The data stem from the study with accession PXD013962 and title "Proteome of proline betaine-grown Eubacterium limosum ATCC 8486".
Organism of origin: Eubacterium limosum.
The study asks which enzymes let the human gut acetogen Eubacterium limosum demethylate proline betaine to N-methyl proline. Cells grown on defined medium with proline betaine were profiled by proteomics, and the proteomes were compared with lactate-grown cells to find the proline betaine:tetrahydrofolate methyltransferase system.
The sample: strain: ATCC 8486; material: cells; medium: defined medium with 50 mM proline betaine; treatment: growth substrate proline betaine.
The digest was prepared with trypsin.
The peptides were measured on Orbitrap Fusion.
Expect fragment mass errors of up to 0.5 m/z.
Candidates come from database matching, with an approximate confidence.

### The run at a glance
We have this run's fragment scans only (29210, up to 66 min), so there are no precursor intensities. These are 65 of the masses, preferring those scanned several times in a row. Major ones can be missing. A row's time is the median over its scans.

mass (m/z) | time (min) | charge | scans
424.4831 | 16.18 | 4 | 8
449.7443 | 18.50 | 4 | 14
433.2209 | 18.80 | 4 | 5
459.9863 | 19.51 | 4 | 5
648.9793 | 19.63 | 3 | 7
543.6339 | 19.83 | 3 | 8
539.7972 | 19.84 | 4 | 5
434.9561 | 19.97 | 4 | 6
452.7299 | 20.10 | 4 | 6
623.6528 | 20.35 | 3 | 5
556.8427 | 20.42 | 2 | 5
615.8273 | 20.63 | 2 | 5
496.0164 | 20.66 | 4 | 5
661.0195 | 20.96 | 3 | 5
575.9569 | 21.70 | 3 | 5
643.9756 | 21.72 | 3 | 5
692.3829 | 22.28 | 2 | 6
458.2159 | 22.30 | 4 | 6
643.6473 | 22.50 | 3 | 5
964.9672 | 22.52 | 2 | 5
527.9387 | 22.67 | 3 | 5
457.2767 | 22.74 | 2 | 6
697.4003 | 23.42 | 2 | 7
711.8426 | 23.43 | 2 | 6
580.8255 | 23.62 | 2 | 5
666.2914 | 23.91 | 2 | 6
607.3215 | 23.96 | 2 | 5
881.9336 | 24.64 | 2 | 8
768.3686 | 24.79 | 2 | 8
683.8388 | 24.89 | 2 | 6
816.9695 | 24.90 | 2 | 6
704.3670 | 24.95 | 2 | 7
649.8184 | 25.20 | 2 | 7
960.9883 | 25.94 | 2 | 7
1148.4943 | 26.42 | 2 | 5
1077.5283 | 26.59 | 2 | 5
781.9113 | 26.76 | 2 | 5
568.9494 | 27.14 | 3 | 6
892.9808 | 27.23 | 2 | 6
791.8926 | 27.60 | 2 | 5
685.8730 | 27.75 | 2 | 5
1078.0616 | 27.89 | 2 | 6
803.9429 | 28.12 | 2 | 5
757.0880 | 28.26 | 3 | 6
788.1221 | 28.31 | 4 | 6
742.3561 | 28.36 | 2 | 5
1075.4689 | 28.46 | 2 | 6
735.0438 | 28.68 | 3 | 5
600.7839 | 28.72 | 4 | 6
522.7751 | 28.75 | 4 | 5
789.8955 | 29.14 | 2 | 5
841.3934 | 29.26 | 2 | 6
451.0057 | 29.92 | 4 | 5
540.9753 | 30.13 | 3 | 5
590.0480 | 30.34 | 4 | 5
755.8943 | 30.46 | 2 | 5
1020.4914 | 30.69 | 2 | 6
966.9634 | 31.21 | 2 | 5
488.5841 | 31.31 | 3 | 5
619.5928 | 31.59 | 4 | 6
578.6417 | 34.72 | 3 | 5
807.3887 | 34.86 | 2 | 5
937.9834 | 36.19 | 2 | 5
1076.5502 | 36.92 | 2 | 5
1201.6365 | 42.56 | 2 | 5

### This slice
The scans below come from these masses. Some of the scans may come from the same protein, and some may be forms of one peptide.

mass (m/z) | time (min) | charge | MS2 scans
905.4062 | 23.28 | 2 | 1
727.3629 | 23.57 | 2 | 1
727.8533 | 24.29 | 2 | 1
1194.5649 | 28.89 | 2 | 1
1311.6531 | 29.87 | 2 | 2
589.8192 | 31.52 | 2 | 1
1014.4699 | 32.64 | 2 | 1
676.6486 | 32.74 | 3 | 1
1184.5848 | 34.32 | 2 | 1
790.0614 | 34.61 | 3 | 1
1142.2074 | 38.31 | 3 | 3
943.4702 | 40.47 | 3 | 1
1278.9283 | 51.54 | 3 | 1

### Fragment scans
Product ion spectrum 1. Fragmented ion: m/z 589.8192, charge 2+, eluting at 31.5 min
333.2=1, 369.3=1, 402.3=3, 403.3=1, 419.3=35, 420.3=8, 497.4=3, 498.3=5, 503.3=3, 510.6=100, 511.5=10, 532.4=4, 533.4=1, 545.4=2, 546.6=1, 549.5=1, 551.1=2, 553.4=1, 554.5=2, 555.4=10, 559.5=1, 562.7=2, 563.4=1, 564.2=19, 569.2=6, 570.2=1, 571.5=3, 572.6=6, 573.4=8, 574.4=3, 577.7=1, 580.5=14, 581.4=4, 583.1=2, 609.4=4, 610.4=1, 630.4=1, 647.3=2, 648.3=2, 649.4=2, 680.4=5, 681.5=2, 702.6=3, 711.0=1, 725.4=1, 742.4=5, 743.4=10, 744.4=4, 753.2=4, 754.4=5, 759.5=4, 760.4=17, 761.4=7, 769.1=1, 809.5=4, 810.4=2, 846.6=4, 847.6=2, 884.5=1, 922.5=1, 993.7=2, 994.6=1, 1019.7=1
Best match: ANFSGIGIPFR
Reliability: firm, 99%
Other contenders: none in contention
Protein: MurNAc-LAA domain-containing protein (B2M23_07270, A0AAC9W2P0)
Peaks accounted for: y3 (419.3), b4 (420.3), y9(2+) (497.4), y4 (532.4), y4 isotope (533.4), b6-17 (573.4), b6-17 isotope (574.4), y6 (702.6), b8-17 (743.4), b8-17 isotope (744.4), y7 (759.5), b8 (760.4), b8 isotope (761.4), y8 (846.6), y8 isotope (847.6), y9 (993.7), y9 isotope (994.6)

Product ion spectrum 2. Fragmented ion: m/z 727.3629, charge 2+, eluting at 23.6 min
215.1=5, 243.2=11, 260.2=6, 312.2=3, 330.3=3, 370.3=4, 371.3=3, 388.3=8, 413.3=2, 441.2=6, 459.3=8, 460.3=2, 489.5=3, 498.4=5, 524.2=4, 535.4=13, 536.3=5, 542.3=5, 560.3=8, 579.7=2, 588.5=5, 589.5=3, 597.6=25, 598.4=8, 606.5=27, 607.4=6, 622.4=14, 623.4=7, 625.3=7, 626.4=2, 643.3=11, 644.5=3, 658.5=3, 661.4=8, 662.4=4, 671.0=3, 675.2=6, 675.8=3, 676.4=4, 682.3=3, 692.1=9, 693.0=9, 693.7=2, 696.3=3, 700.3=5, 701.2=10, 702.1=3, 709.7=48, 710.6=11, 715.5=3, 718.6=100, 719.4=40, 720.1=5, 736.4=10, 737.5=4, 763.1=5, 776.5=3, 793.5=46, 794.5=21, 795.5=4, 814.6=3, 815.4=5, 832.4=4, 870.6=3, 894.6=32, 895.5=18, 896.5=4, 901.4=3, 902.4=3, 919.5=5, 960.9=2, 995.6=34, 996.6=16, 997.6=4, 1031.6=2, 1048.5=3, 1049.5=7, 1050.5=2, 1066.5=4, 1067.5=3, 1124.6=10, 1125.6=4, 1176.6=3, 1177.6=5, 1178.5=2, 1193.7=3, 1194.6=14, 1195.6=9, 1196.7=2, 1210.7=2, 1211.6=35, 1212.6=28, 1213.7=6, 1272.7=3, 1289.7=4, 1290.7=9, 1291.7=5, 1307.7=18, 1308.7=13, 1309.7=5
Best match: LESETTGNSFQIK
Reliability: firm, 99%
Other contenders: none in contention
Protein: MurNAc-LAA domain-containing protein (B2M23_07270, A0AAC9W2P0)
Peaks accounted for: b2 (243.2), y2 (260.2), b3-18 (312.2), b3 (330.3), y3-18 (370.3), y3 (388.3), b4-18 (441.2), b4 (459.3), b4 isotope (460.3), y9(2+) (498.4), y4 (535.4), y4 isotope (536.3), b5-18 (542.3), b5 (560.3), y11-18(2+) (597.6), y11(2+) (606.5), y5 (622.4), y5 isotope (623.4), b6-18 (643.3), b6-18 isotope (644.5), b6 (661.4), b6 isotope (662.4), b7-18 (700.3), prec-18(2+) (718.6), y6 (736.4), y6 isotope (737.5), y7-17 (776.5), y7 (793.5), y7 isotope (794.5), b8-17 (815.4), b8 (832.4), y8 (894.6), y8 isotope (895.5), b9-18 (901.4), b9 (919.5), y9 (995.6), y9 isotope (996.6), b10-18 (1048.5), b10-17 (1049.5), b10-17 isotope (1050.5), b10 (1066.5), b10 isotope (1067.5), y10 (1124.6), y10 isotope (1125.6), b11-18 (1176.6), b11-17 (1177.6), b11-17 isotope (1178.5), y11-18 (1193.7), b11 (1194.6), b11 isotope (1195.6), y11 (1211.6), y11 isotope (1212.6), b12-18 (1289.7), b12-17 (1290.7), b12-17 isotope (1291.7), b12 (1307.7), b12 isotope (1308.7)

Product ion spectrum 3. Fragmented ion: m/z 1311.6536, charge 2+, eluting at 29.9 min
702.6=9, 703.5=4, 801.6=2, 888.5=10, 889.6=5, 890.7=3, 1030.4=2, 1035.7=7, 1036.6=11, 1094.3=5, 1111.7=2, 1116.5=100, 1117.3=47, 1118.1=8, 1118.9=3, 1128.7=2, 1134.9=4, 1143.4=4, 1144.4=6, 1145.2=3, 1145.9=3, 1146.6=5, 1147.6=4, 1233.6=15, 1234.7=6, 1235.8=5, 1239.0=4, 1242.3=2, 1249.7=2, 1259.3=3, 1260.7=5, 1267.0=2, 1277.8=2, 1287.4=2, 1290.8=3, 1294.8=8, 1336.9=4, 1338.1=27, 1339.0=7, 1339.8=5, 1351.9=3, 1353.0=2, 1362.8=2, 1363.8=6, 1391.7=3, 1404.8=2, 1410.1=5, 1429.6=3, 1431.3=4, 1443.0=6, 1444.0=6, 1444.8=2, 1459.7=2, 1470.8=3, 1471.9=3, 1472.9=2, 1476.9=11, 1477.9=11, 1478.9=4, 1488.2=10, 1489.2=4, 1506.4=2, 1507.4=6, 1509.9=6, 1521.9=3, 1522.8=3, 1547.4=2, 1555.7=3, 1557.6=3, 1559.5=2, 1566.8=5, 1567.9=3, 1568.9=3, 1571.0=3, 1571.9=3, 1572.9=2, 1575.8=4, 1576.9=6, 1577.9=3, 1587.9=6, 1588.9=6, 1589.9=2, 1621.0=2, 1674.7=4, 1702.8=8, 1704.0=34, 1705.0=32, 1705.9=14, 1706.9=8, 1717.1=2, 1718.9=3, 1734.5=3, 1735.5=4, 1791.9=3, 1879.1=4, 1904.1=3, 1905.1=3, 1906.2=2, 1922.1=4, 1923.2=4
Best match: ASGIVTSESSQVNNNVFSVNAEQLK
Reliability: good, 90%
Other contenders: none in contention
Protein: MurNAc-LAA domain-containing protein (B2M23_07270, A0AAC9W2P0)
Peaks accounted for: y6 (702.6), y6 isotope (703.5), y7 (801.6), y8 (888.5), y8 isotope (889.6), y9 (1035.7), b12-18 (1128.7), y10 (1134.9), b12 (1146.6), b13 (1260.7), y12 (1362.8), b15-18 (1470.8), y13 (1476.9), y13 isotope (1477.9), y14 (1575.8), b16 (1587.9), b16 isotope (1588.9), y15 (1704.0), y15 isotope (1705.0)

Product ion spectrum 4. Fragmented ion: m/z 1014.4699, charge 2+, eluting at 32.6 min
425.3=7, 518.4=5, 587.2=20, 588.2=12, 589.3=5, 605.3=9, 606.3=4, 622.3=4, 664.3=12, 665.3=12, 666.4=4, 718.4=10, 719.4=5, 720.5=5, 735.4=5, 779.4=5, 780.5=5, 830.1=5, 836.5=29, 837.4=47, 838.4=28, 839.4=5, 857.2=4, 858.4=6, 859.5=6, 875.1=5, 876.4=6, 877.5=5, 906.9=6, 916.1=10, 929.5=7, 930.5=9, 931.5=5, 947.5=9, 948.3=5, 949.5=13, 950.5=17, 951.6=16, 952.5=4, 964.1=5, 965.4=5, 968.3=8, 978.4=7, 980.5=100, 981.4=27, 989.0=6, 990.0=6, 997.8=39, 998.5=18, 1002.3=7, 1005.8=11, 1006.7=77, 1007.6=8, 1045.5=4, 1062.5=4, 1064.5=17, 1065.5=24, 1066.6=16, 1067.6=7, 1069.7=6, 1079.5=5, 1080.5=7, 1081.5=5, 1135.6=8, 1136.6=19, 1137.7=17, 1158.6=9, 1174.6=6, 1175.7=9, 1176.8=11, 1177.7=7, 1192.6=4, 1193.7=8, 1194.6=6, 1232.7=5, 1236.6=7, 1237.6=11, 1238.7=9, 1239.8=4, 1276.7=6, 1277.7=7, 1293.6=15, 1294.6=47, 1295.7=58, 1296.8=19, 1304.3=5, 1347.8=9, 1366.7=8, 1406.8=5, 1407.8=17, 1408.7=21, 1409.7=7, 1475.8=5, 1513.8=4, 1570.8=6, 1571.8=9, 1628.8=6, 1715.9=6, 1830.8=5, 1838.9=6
Best match: QADGSYLGTADIGDFDNIR
Reliability: firm, 99%
Other contenders: none in contention
Protein: MurNAc-LAA domain-containing protein (B2M23_07270, A0AAC9W2P0)
Peaks accounted for: b6-17 (605.3), b6-17 isotope (606.3), b6 (622.3), y5 (664.3), b7-17 (718.4), b7-17 isotope (719.4), b7 (735.4), y6 (779.4), y7 (836.5), b9-17 (876.4), b10-17 (947.5), b10-17 isotope (948.3), y8 (949.5), y18(2+) (950.5), prec-18(2+) (1005.8), b11-17 (1062.5), y9 (1064.5), b11 (1079.5), y10 (1135.6), b12-18 (1174.6), b12-17 (1175.7), b12 (1192.6), b13-17 (1232.7), y11 (1236.6), y12-17 (1276.7), y12 (1293.6), y13 (1406.8)

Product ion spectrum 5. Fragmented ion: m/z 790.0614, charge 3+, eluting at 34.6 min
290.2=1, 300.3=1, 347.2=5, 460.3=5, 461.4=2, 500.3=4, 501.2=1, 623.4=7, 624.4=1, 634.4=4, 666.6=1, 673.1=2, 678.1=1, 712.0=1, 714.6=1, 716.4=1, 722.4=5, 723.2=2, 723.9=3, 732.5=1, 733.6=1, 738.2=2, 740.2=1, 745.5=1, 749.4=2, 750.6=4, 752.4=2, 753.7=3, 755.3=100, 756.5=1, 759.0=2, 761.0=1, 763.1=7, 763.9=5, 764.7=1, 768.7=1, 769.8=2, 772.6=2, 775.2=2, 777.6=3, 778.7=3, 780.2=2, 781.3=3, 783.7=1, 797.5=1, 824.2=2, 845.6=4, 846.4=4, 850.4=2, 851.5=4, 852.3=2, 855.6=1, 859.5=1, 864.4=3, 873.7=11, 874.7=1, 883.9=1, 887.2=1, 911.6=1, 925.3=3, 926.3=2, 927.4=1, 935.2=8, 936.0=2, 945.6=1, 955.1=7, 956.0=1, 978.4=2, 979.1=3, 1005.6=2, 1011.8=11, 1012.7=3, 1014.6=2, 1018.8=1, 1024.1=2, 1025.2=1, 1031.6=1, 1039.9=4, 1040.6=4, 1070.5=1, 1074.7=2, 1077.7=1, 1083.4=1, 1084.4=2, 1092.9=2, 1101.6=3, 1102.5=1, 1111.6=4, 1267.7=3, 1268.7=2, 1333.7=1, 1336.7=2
Best match: ALDLSPAEQVSGVSYEVYIGDR
Reliability: firm, 99%
Other contenders: none in contention
Protein: MurNAc-LAA domain-containing protein (B2M23_07270, A0AAC9W2P0)
Peaks accounted for: y3 (347.2), y4 (460.3), y4 isotope (461.4), b5 (500.3), b5 isotope (501.2), y5 (623.4), y5 isotope (624.4), b13(2+) (634.4), b15-18(2+) (750.6), y7 (851.5), y7 isotope (852.3), b17-18(2+) (864.4), b17(2+) (873.7), y17(2+) (935.2), b18(2+) (955.1), b19(2+) (1011.8), y9 (1101.6), y9 isotope (1102.5), b11 (1111.6), b13 (1267.7), b13 isotope (1268.7)

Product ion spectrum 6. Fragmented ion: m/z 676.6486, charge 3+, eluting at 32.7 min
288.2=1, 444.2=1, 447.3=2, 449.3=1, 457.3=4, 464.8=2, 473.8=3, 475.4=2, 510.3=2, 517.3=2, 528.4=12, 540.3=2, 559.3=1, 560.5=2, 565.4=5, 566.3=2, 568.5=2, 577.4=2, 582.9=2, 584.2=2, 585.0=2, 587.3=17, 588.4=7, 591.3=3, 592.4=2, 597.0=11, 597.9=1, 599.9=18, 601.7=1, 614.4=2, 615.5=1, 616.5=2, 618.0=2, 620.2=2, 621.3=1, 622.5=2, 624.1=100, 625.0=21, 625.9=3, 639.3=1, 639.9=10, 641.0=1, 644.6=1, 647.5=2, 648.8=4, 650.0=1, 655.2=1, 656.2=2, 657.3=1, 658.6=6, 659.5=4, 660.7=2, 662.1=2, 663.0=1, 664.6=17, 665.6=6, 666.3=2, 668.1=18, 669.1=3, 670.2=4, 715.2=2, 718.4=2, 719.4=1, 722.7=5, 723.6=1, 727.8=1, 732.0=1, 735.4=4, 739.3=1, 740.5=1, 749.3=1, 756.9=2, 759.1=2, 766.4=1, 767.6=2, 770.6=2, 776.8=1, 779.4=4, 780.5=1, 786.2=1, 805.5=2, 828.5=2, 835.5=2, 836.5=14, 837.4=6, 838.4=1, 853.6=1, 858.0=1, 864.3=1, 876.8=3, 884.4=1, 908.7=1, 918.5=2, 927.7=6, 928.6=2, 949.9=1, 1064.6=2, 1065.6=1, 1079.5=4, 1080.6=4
Same neutral mass as scan 4, at another charge and at about the same time. Shared peaks include scan 4's b7, b11, y5, y6 and y7.
Best match: QADGSYLGTADIGDFDNIR
Reliability: good, 90%
Other contenders: none in contention
Protein: MurNAc-LAA domain-containing protein (B2M23_07270, A0AAC9W2P0)
Peaks accounted for: b10-18(2+) (473.8), y8(2+) (475.4), y4 (517.3), b12(2+) (597.0), y5 (664.6), y5 isotope (665.6), b7-17 (718.4), b7-17 isotope (719.4), b7 (735.4), y6 (779.4), y6 isotope (780.5), y7 (836.5), y7 isotope (837.4), b18-18(2+) (918.5), b11 (1079.5)

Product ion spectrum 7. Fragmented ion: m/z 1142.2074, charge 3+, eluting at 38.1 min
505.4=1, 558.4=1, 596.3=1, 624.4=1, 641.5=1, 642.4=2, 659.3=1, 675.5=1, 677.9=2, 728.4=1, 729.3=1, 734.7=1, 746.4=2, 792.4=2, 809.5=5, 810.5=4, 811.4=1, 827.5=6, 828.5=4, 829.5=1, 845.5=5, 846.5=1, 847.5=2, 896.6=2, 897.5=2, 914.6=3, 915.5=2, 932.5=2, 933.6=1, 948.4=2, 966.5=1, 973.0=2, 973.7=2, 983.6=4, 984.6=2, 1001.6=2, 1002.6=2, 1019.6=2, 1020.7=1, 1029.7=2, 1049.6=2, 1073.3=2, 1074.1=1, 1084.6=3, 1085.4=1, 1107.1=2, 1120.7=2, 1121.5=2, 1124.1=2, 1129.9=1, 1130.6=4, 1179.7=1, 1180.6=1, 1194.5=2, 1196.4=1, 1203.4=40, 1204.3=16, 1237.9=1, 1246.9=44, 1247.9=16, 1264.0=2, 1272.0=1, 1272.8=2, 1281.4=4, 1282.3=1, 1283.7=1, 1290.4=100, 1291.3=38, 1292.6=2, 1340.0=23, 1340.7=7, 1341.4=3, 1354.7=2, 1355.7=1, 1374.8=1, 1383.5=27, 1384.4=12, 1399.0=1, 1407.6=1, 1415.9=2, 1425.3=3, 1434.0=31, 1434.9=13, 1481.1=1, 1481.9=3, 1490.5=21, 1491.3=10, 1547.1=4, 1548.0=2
Best match: no reliable match

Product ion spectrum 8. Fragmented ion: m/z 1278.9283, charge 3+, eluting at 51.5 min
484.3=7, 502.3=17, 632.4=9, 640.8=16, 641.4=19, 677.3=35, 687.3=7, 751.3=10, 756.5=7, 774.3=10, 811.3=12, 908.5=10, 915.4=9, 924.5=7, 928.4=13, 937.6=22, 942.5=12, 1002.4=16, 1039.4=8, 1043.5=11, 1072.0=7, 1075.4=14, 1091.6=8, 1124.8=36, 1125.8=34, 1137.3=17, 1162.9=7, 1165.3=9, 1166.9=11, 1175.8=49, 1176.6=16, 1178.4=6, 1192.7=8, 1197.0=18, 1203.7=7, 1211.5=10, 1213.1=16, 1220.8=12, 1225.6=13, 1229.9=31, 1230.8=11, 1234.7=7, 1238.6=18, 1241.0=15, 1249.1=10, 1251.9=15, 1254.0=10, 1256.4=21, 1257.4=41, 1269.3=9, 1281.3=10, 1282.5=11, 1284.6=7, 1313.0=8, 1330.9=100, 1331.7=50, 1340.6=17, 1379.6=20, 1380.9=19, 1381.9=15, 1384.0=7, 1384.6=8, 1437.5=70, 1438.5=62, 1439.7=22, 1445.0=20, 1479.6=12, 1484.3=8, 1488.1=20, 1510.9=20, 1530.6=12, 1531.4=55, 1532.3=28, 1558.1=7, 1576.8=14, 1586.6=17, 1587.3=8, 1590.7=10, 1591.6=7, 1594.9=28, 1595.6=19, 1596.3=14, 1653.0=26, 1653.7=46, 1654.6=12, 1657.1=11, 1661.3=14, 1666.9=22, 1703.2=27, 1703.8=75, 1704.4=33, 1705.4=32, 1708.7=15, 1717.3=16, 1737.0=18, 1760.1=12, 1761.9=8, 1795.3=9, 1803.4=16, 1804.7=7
Best match: no reliable match

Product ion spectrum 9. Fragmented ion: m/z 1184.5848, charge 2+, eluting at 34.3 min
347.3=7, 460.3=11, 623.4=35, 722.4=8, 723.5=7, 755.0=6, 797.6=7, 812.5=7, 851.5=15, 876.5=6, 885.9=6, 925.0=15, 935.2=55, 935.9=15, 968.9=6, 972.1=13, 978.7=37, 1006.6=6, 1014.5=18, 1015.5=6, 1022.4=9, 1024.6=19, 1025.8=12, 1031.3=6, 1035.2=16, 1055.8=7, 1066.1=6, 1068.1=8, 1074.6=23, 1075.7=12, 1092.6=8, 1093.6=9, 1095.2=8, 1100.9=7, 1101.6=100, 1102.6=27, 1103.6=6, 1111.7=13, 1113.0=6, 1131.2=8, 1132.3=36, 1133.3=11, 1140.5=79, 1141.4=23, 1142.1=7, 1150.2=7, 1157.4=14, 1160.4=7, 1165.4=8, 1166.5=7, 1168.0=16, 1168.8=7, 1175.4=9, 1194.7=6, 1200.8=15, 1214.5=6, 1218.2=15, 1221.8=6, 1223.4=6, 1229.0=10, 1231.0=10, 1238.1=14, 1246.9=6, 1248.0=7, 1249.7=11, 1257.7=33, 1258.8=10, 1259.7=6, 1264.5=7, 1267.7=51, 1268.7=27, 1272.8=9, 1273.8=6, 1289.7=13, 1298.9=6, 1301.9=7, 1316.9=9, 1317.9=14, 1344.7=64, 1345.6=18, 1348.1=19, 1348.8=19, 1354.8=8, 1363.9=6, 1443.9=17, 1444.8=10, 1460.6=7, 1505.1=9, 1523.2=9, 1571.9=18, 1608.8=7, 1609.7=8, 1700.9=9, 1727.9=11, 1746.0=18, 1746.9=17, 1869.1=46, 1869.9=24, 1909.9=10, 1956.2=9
The same neutral mass as scan 5, in a different charge state and at about the same time. The peaks in common include that scan's b11, b13, y3, y4, y5, y7, y9 and y17(2+).
Best match: ALDLSPAEQVSGVSYEVYIGDR
Reliability: firm, 99%
Other contenders: none in contention
Protein: MurNAc-LAA domain-containing protein (B2M23_07270, A0AAC9W2P0)
Peaks accounted for: y3 (347.3), y4 (460.3), y5 (623.4), y6 (722.4), b8 (797.6), y7 (851.5), y17(2+) (935.2), y18(2+) (978.7), b10-18 (1006.6), y8 (1014.5), y8 isotope (1015.5), b10 (1024.6), y19(2+) (1035.2), y20(2+) (1092.6), b11-18 (1093.6), y9 (1101.6), y9 isotope (1102.6), b11 (1111.7), y10 (1200.8), b13-18 (1249.7), y11 (1257.7), y11 isotope (1258.8), b13 (1267.7), b13 isotope (1268.7), y12 (1344.7), y12 isotope (1345.6), b14 (1354.8), y13 (1443.9), y13 isotope (1444.8), y14 (1571.9), y15 (1700.9), b17-18 (1727.9), b17 (1746.0), b17 isotope (1746.9), y17 (1869.1), y17 isotope (1869.9), y18 (1956.2)

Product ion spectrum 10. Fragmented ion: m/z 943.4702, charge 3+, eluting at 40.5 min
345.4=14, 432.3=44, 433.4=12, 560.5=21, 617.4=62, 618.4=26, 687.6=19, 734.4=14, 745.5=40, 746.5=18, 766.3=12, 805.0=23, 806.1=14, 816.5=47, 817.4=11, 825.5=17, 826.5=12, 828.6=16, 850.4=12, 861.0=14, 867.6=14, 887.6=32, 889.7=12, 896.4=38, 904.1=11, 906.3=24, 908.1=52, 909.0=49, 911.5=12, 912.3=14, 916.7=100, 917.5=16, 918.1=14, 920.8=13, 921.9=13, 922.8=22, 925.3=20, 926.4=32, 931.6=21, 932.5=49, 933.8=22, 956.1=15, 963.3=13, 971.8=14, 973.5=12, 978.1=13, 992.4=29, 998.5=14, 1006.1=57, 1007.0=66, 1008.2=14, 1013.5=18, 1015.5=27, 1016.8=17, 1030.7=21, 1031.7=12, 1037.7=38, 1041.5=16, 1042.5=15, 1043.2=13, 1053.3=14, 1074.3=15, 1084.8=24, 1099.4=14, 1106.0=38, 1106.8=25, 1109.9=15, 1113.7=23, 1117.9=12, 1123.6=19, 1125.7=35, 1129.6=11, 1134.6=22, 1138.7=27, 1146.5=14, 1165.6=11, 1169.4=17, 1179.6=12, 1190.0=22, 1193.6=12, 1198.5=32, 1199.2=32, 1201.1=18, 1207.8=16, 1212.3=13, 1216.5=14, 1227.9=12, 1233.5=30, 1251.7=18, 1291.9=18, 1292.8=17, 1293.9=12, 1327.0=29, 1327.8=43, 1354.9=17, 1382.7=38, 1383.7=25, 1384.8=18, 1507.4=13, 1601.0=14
Best match: not identified

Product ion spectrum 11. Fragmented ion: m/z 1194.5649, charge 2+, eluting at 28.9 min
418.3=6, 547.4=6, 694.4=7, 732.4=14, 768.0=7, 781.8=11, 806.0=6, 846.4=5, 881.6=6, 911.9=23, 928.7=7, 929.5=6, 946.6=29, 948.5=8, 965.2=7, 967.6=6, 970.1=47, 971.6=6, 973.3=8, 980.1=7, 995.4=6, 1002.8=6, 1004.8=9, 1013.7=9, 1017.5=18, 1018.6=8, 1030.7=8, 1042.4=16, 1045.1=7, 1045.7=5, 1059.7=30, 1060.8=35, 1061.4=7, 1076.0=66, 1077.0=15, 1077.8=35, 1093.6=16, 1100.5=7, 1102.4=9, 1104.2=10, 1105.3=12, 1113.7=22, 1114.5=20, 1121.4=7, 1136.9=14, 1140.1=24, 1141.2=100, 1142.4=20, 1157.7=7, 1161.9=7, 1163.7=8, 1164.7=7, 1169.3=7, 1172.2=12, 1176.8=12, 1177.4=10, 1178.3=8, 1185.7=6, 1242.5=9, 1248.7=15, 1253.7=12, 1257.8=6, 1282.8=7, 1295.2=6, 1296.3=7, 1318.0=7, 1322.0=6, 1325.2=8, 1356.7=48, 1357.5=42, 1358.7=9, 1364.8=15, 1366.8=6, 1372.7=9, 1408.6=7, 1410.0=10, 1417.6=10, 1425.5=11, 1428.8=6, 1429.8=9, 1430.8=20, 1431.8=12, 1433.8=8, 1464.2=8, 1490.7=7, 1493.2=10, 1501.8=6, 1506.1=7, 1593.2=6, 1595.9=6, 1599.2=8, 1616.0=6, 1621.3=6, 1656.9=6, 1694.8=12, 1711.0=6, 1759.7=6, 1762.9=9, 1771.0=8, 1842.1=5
Best match: DSGAVN[Deamidated]NNNNIQEATLNAELASK
Reliability: speculative, 30%
Other contenders: DSGAVNN[Deamidated]NNNIQEATLNAELASK (speculative, 25%); DSGAVNNN[Deamidated]NNIQEATLNAELASK (speculative, 25%); DSGAVNNNN[Deamidated]NIQEATLNAELASK (speculative, 5%)
Protein: MurNAc-LAA domain-containing protein (B2M23_07270, A0AAC9W2P0)
Peaks accounted for under the best match: y4 (418.3), y5 (547.4), y13(2+) (694.4), y7 (732.4), y9 (946.6), a10 (973.3), y18(2+) (980.1), y10 (1017.5), y10 isotope (1018.6), y21(2+) (1093.6), prec-18(2+) (1185.7), b12 (1242.5), y12-17 (1257.8), b14-17 (1425.5), y14 (1501.8), y15 (1616.0), b16 (1656.9), b17 (1771.0)

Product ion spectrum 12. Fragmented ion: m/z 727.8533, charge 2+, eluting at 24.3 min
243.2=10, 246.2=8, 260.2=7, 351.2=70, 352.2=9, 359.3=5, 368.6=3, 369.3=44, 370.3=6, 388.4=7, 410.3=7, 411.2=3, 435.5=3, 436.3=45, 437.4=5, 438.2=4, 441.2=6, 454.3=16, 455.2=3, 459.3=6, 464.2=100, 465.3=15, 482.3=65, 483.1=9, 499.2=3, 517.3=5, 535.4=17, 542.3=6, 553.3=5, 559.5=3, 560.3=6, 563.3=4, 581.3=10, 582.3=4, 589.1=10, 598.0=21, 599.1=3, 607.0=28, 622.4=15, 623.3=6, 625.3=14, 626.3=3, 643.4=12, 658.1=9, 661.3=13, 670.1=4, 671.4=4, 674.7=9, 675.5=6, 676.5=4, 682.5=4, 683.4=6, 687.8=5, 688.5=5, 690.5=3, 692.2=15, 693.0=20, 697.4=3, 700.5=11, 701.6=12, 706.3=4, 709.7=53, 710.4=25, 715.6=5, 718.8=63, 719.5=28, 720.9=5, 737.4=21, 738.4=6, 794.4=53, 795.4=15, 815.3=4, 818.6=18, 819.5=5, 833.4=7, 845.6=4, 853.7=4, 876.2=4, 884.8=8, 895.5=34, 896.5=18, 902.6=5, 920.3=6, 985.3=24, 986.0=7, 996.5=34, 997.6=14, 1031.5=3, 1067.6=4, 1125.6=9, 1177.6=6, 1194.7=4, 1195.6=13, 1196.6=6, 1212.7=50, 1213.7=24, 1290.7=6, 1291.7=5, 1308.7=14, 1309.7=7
Compared with scan 2, the neutral mass is about 0.98 Da heavier. Shared peaks include scan 2's b4, b5, b6, y2, y3, y4, y5 and y11(2+).
Best match: LESETTGN[Deamidated]SFQIK
Reliability: firm, 99%
Other contenders: none in contention
Protein: MurNAc-LAA domain-containing protein (B2M23_07270, A0AAC9W2P0)
Peaks accounted for: b2 (243.2), y2 (260.2), y6(2+) (369.3), y3 (388.4), b4-18 (441.2), b4 (459.3), y4-18 (517.3), y4 (535.4), b5-18 (542.3), b5 (560.3), y10(2+) (563.3), y11-18(2+) (598.0), y11(2+) (607.0), y5 (622.4), y5 isotope (623.3), b6-18 (643.4), b6 (661.3), y12(2+) (671.4), prec-18(2+) (718.8), y6 (737.4), y6 isotope (738.4), y7 (794.4), y7 isotope (795.4), b8-18 (815.3), b8 (833.4), y8 (895.5), y8 isotope (896.5), y9 (996.5), y9 isotope (997.6), b10 (1067.6), y10 (1125.6), b11-18 (1177.6), y11-18 (1194.7), b11 (1195.6), b11 isotope (1196.6), y11 (1212.7), y11 isotope (1213.7), b12-18 (1290.7), b12 (1308.7), b12 isotope (1309.7)

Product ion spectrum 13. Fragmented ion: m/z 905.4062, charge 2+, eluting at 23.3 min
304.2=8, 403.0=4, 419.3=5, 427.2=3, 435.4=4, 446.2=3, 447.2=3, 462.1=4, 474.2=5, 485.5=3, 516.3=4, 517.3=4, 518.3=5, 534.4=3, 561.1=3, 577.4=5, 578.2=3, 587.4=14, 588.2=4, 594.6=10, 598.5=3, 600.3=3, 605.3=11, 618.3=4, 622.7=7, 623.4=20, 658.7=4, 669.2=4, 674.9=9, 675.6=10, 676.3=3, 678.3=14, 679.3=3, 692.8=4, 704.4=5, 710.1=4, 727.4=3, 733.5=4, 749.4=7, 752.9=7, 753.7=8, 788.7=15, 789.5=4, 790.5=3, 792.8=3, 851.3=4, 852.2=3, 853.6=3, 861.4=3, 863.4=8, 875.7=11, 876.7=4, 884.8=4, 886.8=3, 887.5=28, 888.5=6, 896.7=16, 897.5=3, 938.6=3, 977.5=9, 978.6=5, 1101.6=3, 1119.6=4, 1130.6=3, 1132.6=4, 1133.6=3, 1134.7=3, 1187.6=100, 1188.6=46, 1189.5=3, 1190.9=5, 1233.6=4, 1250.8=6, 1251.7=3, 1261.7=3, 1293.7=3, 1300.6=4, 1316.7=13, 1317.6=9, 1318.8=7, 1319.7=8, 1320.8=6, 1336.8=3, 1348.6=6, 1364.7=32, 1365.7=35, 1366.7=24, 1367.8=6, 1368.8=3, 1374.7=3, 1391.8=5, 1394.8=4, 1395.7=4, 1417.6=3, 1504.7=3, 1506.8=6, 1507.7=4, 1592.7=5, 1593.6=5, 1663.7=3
Best match: AYASTEPLNNAC[Carbamidomethyl]VDER
Reliability: firm, 99%
Other contenders: none in contention
Protein: MurNAc-LAA domain-containing protein (B2M23_07270, A0AAC9W2P0)
Peaks accounted for: y2 (304.2), y3 (419.3), y4 (518.3), y10(2+) (594.6), b6-18 (605.3), b6 (623.4), y5 (678.3), y5 isotope (679.3), y6 (749.4), y13(2+) (752.9), y14(2+) (788.7), y7 (863.4), prec-18(2+) (896.7), y8 (977.5), y8 isotope (978.6), b11 (1132.6), b11 isotope (1133.6), y10 (1187.6), y10 isotope (1188.6), y11 (1316.7), y11 isotope (1317.6), b13-17 (1374.7), b13 (1391.8), y12 (1417.6), y13 (1504.7), b14 (1506.8), b14 isotope (1507.7)

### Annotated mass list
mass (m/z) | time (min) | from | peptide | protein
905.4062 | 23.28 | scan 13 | AYASTEPLNNAC[Carbamidomethyl]VDER | MurNAc-LAA domain-containing protein (A0AAC9W2P0)
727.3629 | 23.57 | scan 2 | LESETTGNSFQIK | MurNAc-LAA domain-containing protein (A0AAC9W2P0)
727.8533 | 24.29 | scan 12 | LESETTGN[Deamidated]SFQIK | MurNAc-LAA domain-containing protein (A0AAC9W2P0)
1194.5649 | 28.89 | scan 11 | DSGAVN[Deamidated]NNNNIQEATLNAELASK (site uncertain) | MurNAc-LAA domain-containing protein (A0AAC9W2P0)
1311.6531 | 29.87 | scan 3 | ASGIVTSESSQVNNNVFSVNAEQLK | MurNAc-LAA domain-containing protein (A0AAC9W2P0)
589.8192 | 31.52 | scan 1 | ANFSGIGIPFR | MurNAc-LAA domain-containing protein (A0AAC9W2P0)
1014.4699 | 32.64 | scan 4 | QADGSYLGTADIGDFDNIR | MurNAc-LAA domain-containing protein (A0AAC9W2P0)
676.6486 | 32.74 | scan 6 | QADGSYLGTADIGDFDNIR | MurNAc-LAA domain-containing protein (A0AAC9W2P0)
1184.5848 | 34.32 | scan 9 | ALDLSPAEQVSGVSYEVYIGDR | MurNAc-LAA domain-containing protein (A0AAC9W2P0)
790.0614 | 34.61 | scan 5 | ALDLSPAEQVSGVSYEVYIGDR | MurNAc-LAA domain-containing protein (A0AAC9W2P0)
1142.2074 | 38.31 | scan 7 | not assigned | -
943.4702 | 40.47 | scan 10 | not assigned | -
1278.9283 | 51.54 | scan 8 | not assigned | -

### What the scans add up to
- Scans 1, 2, 3, 4, 5, 6, 9, 11, 12 and 13: 7 peptides of MurNAc-LAA domain-containing protein (B2M23_07270, A0AAC9W2P0). These scans cover residues 50-72, 194-204, 266-290, 373-407, 416-434 and 892-907 of its 951 residues.